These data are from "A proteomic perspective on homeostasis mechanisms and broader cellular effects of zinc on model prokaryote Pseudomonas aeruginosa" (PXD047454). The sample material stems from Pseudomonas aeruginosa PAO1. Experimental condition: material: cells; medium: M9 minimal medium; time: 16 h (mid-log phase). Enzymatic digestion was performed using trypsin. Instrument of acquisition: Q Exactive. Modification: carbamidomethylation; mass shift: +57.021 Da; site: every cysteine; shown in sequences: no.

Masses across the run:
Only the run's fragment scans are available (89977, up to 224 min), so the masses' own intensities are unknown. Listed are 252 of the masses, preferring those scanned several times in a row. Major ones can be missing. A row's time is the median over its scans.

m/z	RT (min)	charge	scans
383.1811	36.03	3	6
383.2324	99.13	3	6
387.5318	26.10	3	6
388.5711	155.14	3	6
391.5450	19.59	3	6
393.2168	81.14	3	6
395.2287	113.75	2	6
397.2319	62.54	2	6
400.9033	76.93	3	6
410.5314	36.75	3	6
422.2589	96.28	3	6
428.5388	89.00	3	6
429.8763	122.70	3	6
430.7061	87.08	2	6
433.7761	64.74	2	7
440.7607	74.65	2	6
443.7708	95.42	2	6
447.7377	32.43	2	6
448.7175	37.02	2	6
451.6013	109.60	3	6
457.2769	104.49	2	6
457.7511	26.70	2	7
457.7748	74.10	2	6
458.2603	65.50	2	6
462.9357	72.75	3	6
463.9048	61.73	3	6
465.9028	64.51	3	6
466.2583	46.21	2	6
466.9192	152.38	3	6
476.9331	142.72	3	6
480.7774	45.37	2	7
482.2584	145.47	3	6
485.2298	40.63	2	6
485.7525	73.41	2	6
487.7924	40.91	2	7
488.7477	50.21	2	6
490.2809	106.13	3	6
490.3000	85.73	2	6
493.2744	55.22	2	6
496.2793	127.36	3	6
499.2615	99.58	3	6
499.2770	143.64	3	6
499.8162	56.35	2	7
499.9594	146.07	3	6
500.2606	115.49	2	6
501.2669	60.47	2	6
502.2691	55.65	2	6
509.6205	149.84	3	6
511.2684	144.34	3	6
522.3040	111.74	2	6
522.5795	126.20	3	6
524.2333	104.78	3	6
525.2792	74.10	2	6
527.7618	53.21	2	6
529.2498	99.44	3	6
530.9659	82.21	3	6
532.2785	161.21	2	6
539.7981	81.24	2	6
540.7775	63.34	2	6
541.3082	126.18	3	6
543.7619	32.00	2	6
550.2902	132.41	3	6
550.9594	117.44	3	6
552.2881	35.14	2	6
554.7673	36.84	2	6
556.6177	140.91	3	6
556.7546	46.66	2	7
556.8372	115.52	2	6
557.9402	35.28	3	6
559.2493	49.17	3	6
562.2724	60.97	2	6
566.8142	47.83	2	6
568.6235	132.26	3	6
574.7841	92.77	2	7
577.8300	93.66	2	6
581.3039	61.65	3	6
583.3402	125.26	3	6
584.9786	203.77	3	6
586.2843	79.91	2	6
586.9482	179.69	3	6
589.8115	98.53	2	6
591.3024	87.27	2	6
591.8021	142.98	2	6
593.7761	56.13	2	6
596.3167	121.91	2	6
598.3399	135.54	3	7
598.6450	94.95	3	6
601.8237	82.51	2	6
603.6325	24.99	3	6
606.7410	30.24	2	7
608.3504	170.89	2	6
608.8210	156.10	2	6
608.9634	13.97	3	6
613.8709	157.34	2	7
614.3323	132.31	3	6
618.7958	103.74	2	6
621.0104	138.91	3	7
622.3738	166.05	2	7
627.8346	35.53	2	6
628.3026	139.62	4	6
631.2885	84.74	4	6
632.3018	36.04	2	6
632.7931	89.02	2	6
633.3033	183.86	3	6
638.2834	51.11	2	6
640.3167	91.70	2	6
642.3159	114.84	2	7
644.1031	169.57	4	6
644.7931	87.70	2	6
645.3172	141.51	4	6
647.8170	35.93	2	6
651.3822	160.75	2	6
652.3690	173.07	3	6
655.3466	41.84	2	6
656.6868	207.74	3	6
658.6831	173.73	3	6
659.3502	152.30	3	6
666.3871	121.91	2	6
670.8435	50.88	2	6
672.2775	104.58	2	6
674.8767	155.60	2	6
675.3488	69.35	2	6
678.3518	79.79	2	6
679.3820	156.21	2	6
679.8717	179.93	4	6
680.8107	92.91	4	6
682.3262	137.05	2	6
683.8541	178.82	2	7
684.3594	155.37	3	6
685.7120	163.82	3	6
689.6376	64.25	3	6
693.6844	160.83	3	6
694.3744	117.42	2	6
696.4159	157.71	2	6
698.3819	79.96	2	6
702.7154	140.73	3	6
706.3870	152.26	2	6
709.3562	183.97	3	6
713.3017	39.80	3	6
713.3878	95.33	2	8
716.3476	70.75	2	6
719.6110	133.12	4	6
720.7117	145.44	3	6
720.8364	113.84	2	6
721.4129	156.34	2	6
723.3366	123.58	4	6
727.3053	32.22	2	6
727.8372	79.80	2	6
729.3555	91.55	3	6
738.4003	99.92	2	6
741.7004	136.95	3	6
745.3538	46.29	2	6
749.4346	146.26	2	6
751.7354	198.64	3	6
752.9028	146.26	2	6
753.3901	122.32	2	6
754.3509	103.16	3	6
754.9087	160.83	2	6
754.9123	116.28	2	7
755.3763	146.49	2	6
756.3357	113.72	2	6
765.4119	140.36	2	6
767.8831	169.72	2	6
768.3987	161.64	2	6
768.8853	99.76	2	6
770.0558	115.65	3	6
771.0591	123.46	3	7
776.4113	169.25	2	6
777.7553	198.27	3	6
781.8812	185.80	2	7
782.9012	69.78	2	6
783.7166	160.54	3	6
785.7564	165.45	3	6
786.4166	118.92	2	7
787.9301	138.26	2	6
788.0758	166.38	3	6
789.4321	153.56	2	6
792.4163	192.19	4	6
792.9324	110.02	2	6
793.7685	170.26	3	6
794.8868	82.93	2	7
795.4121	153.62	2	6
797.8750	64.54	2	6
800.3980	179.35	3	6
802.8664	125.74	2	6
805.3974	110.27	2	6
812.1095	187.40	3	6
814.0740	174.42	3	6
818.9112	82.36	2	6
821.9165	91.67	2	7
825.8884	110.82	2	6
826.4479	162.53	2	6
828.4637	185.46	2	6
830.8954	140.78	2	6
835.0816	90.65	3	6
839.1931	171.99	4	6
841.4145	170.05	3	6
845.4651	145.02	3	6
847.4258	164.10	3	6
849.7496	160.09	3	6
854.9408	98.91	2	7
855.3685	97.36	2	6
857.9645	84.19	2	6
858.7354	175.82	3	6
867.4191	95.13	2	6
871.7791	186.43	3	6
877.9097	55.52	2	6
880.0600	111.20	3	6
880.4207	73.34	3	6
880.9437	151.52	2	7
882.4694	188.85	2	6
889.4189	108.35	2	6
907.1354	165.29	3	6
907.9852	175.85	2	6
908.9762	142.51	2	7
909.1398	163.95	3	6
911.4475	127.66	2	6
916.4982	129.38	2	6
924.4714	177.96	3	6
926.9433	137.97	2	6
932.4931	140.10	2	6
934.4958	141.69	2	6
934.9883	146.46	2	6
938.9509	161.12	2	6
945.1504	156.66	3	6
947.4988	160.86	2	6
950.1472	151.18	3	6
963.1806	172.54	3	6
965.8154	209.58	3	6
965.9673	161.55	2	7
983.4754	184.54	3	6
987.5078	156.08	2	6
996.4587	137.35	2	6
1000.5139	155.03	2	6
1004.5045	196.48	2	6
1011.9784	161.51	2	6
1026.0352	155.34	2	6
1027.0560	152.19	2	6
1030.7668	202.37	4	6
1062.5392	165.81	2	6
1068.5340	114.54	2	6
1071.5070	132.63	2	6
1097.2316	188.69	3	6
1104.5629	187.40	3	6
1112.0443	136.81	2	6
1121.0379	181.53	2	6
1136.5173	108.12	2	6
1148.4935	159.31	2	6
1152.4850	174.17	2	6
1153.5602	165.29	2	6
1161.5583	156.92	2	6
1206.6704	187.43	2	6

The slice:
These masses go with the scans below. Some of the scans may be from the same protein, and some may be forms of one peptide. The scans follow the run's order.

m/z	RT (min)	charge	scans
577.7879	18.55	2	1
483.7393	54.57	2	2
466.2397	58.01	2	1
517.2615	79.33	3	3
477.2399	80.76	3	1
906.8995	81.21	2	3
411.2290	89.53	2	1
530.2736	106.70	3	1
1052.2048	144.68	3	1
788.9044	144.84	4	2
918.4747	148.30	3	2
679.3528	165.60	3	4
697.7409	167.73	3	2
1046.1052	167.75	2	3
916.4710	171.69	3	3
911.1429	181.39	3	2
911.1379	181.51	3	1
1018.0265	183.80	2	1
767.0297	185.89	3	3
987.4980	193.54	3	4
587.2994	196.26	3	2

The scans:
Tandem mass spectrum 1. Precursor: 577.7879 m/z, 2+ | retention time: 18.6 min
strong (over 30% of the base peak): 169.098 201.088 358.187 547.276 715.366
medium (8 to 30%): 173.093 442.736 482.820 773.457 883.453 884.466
Matched peaks: y7 at 715.366; b2 at 201.088; y5 at 547.276; AP internal at 169.098; y7++ at 358.187; y9 at 883.453; a2 at 173.093
Sequence: AEAPAPAPSESK
Posterior probability: 85%
Other candidates: none found

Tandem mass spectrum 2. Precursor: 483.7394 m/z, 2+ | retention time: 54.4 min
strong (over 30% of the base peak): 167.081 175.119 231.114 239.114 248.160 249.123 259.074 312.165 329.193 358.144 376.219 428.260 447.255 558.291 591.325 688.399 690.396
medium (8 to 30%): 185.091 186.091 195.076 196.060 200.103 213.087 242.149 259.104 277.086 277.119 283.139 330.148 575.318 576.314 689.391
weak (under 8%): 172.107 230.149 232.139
Matched peaks: y3 at 329.193; b2-H2O at 259.074; y5 at 591.325; y6 at 690.396; y4 at 428.260; b3-H2O at 358.144; y1 at 175.119; y3-NH3 at 312.165; b2-CH4SO at 213.087; b2 at 277.086; y2 at 232.139
Sequence: EM(ox)VYVPGR
Posterior probability: 99%
Other candidates: none found
Likely interfering peptide: EFLQAGATK/2 at m/z 482.76, with y2 at 248.160; b2 at 277.119; y4 at 376.219; y5 at 447.255; y6 at 575.318; y7 at 688.399

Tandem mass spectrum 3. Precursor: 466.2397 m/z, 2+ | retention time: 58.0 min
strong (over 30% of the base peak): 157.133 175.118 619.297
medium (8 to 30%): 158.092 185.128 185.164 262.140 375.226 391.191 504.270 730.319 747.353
Matched peaks: a2 at 157.133; y5 at 619.297; y6 at 747.353; y4 at 504.270; y6-NH3 at 730.319; y2 at 262.140; y3 at 375.226; b2 at 185.128
Sequence: ALQDELDK
Posterior probability: 99%
Other candidates: none found

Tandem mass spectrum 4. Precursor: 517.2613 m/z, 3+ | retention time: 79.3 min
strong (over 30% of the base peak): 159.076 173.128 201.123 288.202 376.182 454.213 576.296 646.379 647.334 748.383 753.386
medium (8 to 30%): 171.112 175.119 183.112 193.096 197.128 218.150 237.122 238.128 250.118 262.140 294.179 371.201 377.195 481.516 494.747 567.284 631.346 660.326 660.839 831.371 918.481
Matched peaks: nothing assigned
Sequence: unknown

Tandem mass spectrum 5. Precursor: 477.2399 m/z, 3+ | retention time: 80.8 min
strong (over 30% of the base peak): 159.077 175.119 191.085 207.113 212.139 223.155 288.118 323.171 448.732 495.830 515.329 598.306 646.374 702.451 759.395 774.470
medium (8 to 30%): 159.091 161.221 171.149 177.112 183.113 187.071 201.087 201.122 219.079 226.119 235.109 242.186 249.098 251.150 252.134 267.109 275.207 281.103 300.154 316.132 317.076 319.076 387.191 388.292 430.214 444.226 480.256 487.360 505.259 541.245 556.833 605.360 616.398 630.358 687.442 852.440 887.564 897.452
Matched peaks: a2 at 207.113; y1 at 175.119; y5 at 515.329; y8++ at 448.732; y7 at 759.395; y11++ at 598.306; GIE internal at 300.154; y6 at 630.358; b2 at 235.109
Sequence: AYGIEHEDGVALR
Posterior probability: 99%
Other candidates: none found
Likely interfering peptide: M(ox)APPQISAEVLKK/3 at m/z 476.60, with b2 at 219.079; y2 at 275.207; b3 at 316.132; y3 at 388.292; y4 at 487.360; b5 at 541.245; y5 at 616.398; y6 at 687.442; y7 at 774.470

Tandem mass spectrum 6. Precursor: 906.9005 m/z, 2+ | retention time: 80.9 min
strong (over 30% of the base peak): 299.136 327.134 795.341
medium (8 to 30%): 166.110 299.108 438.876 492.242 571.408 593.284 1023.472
Matched peaks: a2 at 299.136; b2 at 327.134; y8 at 795.341; y6 at 593.284; y5 at 492.242
Sequence: YYATYENISDTSSGNK
Posterior probability: 90%
Other candidates: none found

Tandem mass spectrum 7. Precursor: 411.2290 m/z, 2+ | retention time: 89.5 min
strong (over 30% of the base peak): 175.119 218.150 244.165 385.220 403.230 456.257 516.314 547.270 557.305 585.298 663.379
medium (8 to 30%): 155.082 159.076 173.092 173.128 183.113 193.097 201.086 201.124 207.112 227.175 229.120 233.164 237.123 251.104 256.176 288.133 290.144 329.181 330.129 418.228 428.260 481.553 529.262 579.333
Matched peaks: y1 at 175.119; y4 at 516.314; y3 at 403.230; y3-H2O at 385.220; y5 at 663.379; b2 at 159.076; y2 at 290.144; b3-H2O at 288.133
Sequence: ASFLIDR
Posterior probability: 99%
Other candidates: none found
Likely interfering peptide: RVEAEVEAEAK/3 at m/z 410.88, with y2 at 218.150; b2 at 256.176; y4 at 418.228; b4 at 456.257; y5 at 547.270; b5 at 585.298

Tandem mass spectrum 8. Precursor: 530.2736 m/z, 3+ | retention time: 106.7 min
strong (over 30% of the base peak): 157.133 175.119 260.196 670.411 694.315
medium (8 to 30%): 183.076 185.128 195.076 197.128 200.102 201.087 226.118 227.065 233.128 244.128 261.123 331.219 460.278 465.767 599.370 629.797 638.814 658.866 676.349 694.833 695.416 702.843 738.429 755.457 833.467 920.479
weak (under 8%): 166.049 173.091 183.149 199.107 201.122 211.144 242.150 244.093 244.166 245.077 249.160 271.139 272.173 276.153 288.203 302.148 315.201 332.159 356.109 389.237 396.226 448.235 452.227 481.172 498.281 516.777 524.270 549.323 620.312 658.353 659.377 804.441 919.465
Matched peaks: a2 at 157.133; y2 at 260.196; b2 at 185.128; y6 at 676.349; y11++ at 638.814; y12++ at 702.843; y4 at 460.278; y8 at 919.465; y7 at 804.441; prec-H2O+++ at 524.270; y9++ at 516.777; y3 at 389.237
Sequence: ALQDELDKSEAELK
Posterior probability: 99%
Other candidates: none found

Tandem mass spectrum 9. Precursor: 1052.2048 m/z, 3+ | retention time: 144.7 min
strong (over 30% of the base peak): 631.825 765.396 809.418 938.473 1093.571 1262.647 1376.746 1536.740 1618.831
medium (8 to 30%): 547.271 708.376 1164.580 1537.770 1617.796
Matched peaks: y7 at 765.396; b9 at 938.473; b8 at 809.418; b13++ at 631.825; y10 at 1093.571; b13 at 1262.647; y6 at 708.376
Sequence: DGARPLAQEPGAVLCPADGAISQLGPIEHGR with an M+2 precursor
Posterior probability: 60%
Other candidates: none found

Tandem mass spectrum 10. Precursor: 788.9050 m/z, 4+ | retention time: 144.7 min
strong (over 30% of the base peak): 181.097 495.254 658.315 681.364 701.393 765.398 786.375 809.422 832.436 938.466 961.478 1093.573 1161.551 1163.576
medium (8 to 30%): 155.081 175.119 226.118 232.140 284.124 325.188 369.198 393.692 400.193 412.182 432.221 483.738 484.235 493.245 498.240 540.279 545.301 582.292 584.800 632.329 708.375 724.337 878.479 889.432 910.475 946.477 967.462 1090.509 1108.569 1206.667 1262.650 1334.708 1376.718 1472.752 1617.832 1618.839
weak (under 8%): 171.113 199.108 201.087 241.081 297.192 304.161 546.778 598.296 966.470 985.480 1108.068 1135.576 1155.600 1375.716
Matched peaks: b9 at 938.466; b8 at 809.422; y7 at 765.398; y10 at 1093.573; b12 at 1163.576; y9-NH3++ at 495.254; b7 at 681.364; PGA internal at 226.118; a9 at 910.475; y6 at 708.375; y1 at 175.119; PGAV internal at 325.188; y17++ at 889.432; y8 at 878.479; y16 isotope at 1618.839; y3 at 369.198; y16 at 1617.832; b13 at 1262.650; EPG internal at 284.124; b12++ at 582.292; y4 at 498.240; QEPG internal at 412.182; y2 at 232.140; y11 at 1206.667; y13 at 1334.708; PG internal at 155.081; b4 at 400.193; b14 at 1375.716; AV internal at 171.113; b11++ at 546.778; PGAVLC internal at 598.296; a12 at 1135.576; y22++ at 1108.068
Sequence: DGARPLAQEPGAVLCPADGAISQLGPIEHGR
Posterior probability: 99%
Other candidates: none found

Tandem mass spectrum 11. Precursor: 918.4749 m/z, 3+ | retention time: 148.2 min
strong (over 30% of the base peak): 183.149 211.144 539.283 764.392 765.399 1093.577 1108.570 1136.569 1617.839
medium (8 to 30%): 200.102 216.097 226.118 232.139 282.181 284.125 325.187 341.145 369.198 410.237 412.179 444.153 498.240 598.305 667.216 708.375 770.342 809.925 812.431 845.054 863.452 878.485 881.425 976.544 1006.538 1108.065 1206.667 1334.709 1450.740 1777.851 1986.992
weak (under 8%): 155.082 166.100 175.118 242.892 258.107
Against scan 10, the neutral mass is about 399.19 Da lighter. Recurring here: that scan's y6, y7, y8, y10, y11, y13, y16 and y22++. Shifted by that mass: scan 10's b7 to 282.181 (b3 here), b8 to 410.237 (b4 here), b9 to 539.283 (b5 here), b12 to 764.392 (b8 here), b13 to 863.452 (b9 here).
Matched peaks: y7 at 765.399; y22++ isotope at 1108.570; y16 at 1617.839; b5 at 539.283; y10 at 1093.577; a2 at 183.149; b11 at 1136.569; b2 at 211.144; b8 at 764.392; y13 at 1334.709; y8 at 878.485; b9 at 863.452; y3 at 369.198; b4 at 410.237; y22++ at 1108.065; PADG internal at 341.145; y6 at 708.375; y11 at 1206.667; PGAV internal at 325.187; PGA internal at 226.118; b3 at 282.181; y17 at 1777.851; y4 at 498.240; EPG internal at 284.125; b10 at 976.544; y2 at 232.139; y9 at 1006.538; CPAD internal at 444.153; QEPG internal at 412.179; AQ internal at 200.102; SQ internal at 216.097; y1 at 175.118; QE internal at 258.107; PG internal at 155.082
Sequence: PLAQEPGAVLCPADGAISQLGPIEHGR
Posterior probability: 99%
Other candidates: none found

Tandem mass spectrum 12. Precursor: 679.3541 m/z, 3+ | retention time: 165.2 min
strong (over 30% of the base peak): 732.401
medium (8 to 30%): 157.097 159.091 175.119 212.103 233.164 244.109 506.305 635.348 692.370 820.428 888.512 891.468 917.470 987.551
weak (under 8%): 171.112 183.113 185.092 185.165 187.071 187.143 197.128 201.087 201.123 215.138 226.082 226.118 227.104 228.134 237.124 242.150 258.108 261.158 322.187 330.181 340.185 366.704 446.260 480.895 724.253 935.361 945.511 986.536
Matched peaks: y6 at 732.401; y1 at 175.119; y4 at 506.305; y5 at 635.348; a2 at 233.164; y8 at 945.511; y6++ at 366.704; PE internal at 227.104; b3-H2O at 330.181; AE internal at 201.087; b2 at 261.158; VP internal at 197.128; PEL internal at 340.185
Sequence: LFSVNQTTAENVPELFAR
Posterior probability: 90%
Other candidates: none found
Likely interfering peptide: M(ox)SVGM(ox)ADPNLVAQGEALFR/3 at m/z 680.00, with y2 at 322.187; y6 at 692.370; y7 at 820.428; y8 at 891.468; b9 at 935.361

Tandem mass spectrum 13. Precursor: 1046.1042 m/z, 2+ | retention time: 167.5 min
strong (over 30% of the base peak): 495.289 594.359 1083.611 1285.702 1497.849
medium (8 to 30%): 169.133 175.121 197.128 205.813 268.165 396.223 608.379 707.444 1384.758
Matched peaks: b6 at 495.289; y12 at 1285.702; b7 at 594.359; y10 at 1083.611; y14 at 1497.849; y13 at 1384.758; PVAGA internal at 396.223; b2 at 197.128; b8 at 707.444; PVA internal at 268.165; a2 at 169.133
Sequence: VPVAGAVIVTTPQDLALLDAK
Posterior probability: 90%
Other candidates: none found

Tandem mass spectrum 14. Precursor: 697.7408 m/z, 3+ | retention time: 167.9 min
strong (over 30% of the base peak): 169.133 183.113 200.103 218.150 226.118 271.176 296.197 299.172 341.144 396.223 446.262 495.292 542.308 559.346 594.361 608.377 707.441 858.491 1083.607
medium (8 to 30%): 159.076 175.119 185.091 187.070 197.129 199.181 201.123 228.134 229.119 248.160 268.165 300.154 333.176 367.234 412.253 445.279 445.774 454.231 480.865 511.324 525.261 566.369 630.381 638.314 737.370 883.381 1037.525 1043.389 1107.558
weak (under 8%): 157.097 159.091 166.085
Same neutral mass as scan 13, at another charge and at about the same time. The peaks in common include that scan's b2, b6, b7, b8 and y10.
Matched peaks: y10 at 1083.607; b7 at 594.361; b8 at 707.441; b6 at 495.292; PQD internal at 341.144; y10++ at 542.308; y2 at 218.150; PVAGA internal at 396.223; b3 at 296.197; PQ internal at 226.118; a2 at 169.133; VAGA internal at 299.172; y8 at 858.491; y5 at 559.346; AGA internal at 200.103; y4 at 446.262; b2 at 197.129; VAG internal at 228.134; y2-NH3 at 201.123; y6 at 630.381; PVA internal at 268.165; PQDL internal at 454.231; y3 at 333.176; a7 at 566.369; b4 at 367.234; DA-CO internal at 159.076; DA internal at 187.070; DL internal at 229.119; TTP internal at 300.154
Sequence: VPVAGAVIVTTPQDLALLDAK
Posterior probability: 99%
Other candidates: none found

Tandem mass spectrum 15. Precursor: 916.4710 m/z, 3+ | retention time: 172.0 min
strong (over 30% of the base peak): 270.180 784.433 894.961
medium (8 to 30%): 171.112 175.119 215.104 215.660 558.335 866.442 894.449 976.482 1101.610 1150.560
Matched peaks: y7 at 784.433; b3 at 270.180; y10 at 1101.610; y17++ at 894.449; y5 at 558.335; GI internal at 171.112
Sequence: VGILDADIYGPSQGIM(ox)FGLPEGTRPK
Posterior probability: 60%
Other candidates: none found

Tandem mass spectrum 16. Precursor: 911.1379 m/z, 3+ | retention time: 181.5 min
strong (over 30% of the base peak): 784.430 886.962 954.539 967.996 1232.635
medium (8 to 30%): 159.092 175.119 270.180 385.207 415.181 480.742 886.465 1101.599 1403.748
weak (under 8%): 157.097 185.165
Matched peaks: y7 at 784.430; y11 at 1232.635; y9 at 954.539; y18++ at 967.996; y10 at 1101.599; b3 at 270.180; LDAD internal at 415.181; y17++ at 886.465; b2 at 157.097
Sequence: VGILDADIYGPSQGIMFGLPEGTRPK
Posterior probability: 90%
Other candidates: none found

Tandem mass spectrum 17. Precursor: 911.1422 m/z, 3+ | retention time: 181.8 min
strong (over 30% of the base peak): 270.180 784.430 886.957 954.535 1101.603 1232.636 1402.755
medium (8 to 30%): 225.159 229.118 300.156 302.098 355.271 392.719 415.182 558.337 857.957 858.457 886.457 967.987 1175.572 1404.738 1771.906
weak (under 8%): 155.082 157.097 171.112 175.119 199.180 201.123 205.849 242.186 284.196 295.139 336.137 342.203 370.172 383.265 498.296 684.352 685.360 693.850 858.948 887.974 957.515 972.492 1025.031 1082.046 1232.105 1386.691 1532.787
Same precursor as scan 16 and at about the same time. Shared peaks include that scan's b2, b3, y7, y9, y10, y11, y17++ and y18++.
Matched peaks: y7 at 784.430; y9 at 954.535; y11 at 1232.636; y17++ isotope at 886.957; b3 at 270.180; y10 at 1101.603; y13 at 1402.755; y5 at 558.337; y18++ at 967.987; y17++ at 886.457; y16++ isotope at 858.457; y17 at 1771.906; y7++ at 392.719; DAD internal at 302.098; LDAD internal at 415.182; LDA internal at 300.156; y16++ at 857.957; a4 at 355.271; LD internal at 229.118; y20++ at 1082.046; b7 at 684.352; GPSQ internal at 370.172; b14 at 1386.691; GI internal at 171.112; b2 at 157.097; a3 at 242.186; LD-CO internal at 201.123; MFG internal at 336.137; b4 at 383.265; GP internal at 155.082; GIL internal at 284.196; b5 at 498.296; ILD internal at 342.203
Sequence: VGILDADIYGPSQGIMFGLPEGTRPK
Posterior probability: 99%
Other candidates: none found

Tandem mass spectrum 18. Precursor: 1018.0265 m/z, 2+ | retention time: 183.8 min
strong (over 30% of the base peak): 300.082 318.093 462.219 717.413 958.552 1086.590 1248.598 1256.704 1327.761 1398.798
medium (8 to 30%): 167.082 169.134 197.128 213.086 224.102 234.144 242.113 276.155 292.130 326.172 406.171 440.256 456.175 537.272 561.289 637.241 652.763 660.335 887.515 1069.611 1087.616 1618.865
Matched peaks: y13 at 1327.761; y12 at 1256.704; b3 at 318.093; y14 at 1398.798; y6 at 717.413; b3-H2O at 300.082; y9 at 958.552; y8 at 887.515; GYA internal at 292.130; y16 at 1618.865; y2 at 234.144; b6 at 637.241; b5-H2O at 456.175
Sequence: DSDVGYAAGLQAGILQELSK
Posterior probability: 90%
Other candidates: none found

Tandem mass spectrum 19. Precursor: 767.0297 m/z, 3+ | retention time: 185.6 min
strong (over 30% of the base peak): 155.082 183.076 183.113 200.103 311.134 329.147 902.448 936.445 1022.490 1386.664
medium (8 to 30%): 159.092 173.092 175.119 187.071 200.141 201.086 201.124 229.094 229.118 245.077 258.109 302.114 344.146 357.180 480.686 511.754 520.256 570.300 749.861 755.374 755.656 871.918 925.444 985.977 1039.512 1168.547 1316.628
Matched peaks: b3-H2O at 311.134; y8-NH3 at 1022.490; AQ internal at 200.103; y15++ at 936.445; y11 at 1386.664; b3 at 329.147; y7 at 902.448; b2-H2O at 183.076; y9 at 1168.547; y8 at 1039.512; y1 at 175.119; y14++ at 871.918; b2 at 201.086; y16++ at 985.977; y8++ at 520.256; y6 at 755.374; y8-NH3++ at 511.754; VE internal at 229.118; y4 at 570.300; VED internal at 344.146; a2 at 173.092; ED internal at 245.077; VE-CO internal at 201.124
Sequence: EAQVEDLQAFEHFNAFFTR
Posterior probability: 99%
Other candidates: none found

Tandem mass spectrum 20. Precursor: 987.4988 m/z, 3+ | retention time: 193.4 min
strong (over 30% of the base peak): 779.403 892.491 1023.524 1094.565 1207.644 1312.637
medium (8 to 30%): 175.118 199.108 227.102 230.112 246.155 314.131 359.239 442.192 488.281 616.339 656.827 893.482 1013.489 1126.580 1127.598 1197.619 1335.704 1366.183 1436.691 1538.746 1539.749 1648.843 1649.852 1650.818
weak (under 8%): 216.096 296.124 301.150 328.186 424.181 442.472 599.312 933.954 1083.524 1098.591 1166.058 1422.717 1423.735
Matched peaks: b13 at 1312.637; y9 at 1094.565; y6 at 779.403; y8 at 1023.524; y7 at 892.491; y10 at 1207.644; b11 at 1126.580; b12 at 1197.619; PE internal at 227.102; b2 at 230.112; y14 isotope at 1649.852; b10 at 1013.489; PESQ internal at 442.192; y14 at 1648.843; y11 at 1335.704; y5 at 616.339; y1 at 175.118; y2 at 246.155; b15 isotope at 1539.749; PT internal at 199.108; y3 at 359.239; b15 at 1538.746; y25++ at 1366.183; PES internal at 314.131; y4 at 488.281; b13++ at 656.827; b18++ at 933.954; a11 at 1098.591; SQ internal at 216.096; b12++ at 599.312; b3 at 301.150; PES-H2O internal at 296.124
Sequence: TQADSGRPTVIADPESQLAMLYQEIAR
Posterior probability: 99%
Other candidates: none found

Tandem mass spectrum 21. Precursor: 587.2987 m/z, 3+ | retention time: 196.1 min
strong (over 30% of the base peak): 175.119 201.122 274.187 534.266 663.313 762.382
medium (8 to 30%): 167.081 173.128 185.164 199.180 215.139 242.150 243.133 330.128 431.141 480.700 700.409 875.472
Matched peaks: nothing assigned
Sequence: unidentified

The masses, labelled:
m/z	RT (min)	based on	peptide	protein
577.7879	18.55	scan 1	AEAPAPAPSESK	-
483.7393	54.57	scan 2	EM(ox)VYVPGR	psd
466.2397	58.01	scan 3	ALQDELDK	M23ase beta-sheet core domain-containing protein (Q9HU51)
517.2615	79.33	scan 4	no label	-
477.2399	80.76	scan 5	AYGIEHEDGVALR	Thioredoxin peroxidase (Q9I593)
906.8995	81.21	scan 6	YYATYENISDTSSGNK	oprH
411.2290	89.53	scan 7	ASFLIDR	Thioredoxin peroxidase (Q9I593)
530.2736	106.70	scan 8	ALQDELDKSEAELK	M23ase beta-sheet core domain-containing protein (Q9HU51)
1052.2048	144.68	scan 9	DGARPLAQEPGAVLCPADGAISQLGPIEHGR with an M+2 precursor (uncertain)	psd, if the peptide is right
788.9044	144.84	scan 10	DGARPLAQEPGAVLCPADGAISQLGPIEHGR	psd
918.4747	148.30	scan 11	PLAQEPGAVLCPADGAISQLGPIEHGR	psd
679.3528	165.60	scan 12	LFSVNQTTAENVPELFAR	psd
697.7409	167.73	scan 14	VPVAGAVIVTTPQDLALLDAK	Iron-sulfur cluster carrier protein (Q9HYC8)
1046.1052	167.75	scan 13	VPVAGAVIVTTPQDLALLDAK	Iron-sulfur cluster carrier protein (Q9HYC8)
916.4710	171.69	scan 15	VGILDADIYGPSQGIM(ox)FGLPEGTRPK (uncertain)	Iron-sulfur cluster carrier protein (Q9HYC8), if the peptide is right
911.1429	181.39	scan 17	VGILDADIYGPSQGIMFGLPEGTRPK	Iron-sulfur cluster carrier protein (Q9HYC8)
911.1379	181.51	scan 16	VGILDADIYGPSQGIMFGLPEGTRPK	Iron-sulfur cluster carrier protein (Q9HYC8)
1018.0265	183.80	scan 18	DSDVGYAAGLQAGILQELSK	oprH
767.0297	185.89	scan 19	EAQVEDLQAFEHFNAFFTR	psd
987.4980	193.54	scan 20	TQADSGRPTVIADPESQLAMLYQEIAR	Iron-sulfur cluster carrier protein (Q9HYC8)
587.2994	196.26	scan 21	no label	-

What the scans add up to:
- Scans 2, 10, 11, 12 and 19: 5 peptides of Phosphatidylserine decarboxylase proenzyme (psd, Q9HUK8). These scans cover residues 53-71, 75-105 and 158-183 of its 289 residues. Scan 9 may belong here too.
- Scans 3 and 8: 2 peptides of M23ase beta-sheet core domain-containing protein (PA5133, Q9HU51). These scans cover residues 73-86 of its 428 residues.
- Scans 5 and 7: 2 peptides of Thioredoxin peroxidase (PA0848, Q9I593). These scans cover residues 113-132 of its 199 residues.
- Scans 6 and 18: 2 peptides of PhoP/Q and low Mg2+ inducible outer membrane protein H1 (oprH, G3XD11). These scans cover residues 76-91 and 135-154 of its 200 residues.
- Scans 13, 14, 16, 17 and 20: 3 peptides of Iron-sulfur cluster carrier protein (PA3481, Q9HYC8). These scans cover residues 131-156, 231-251 and 314-340 of its 364 residues. Scan 15 may belong here too.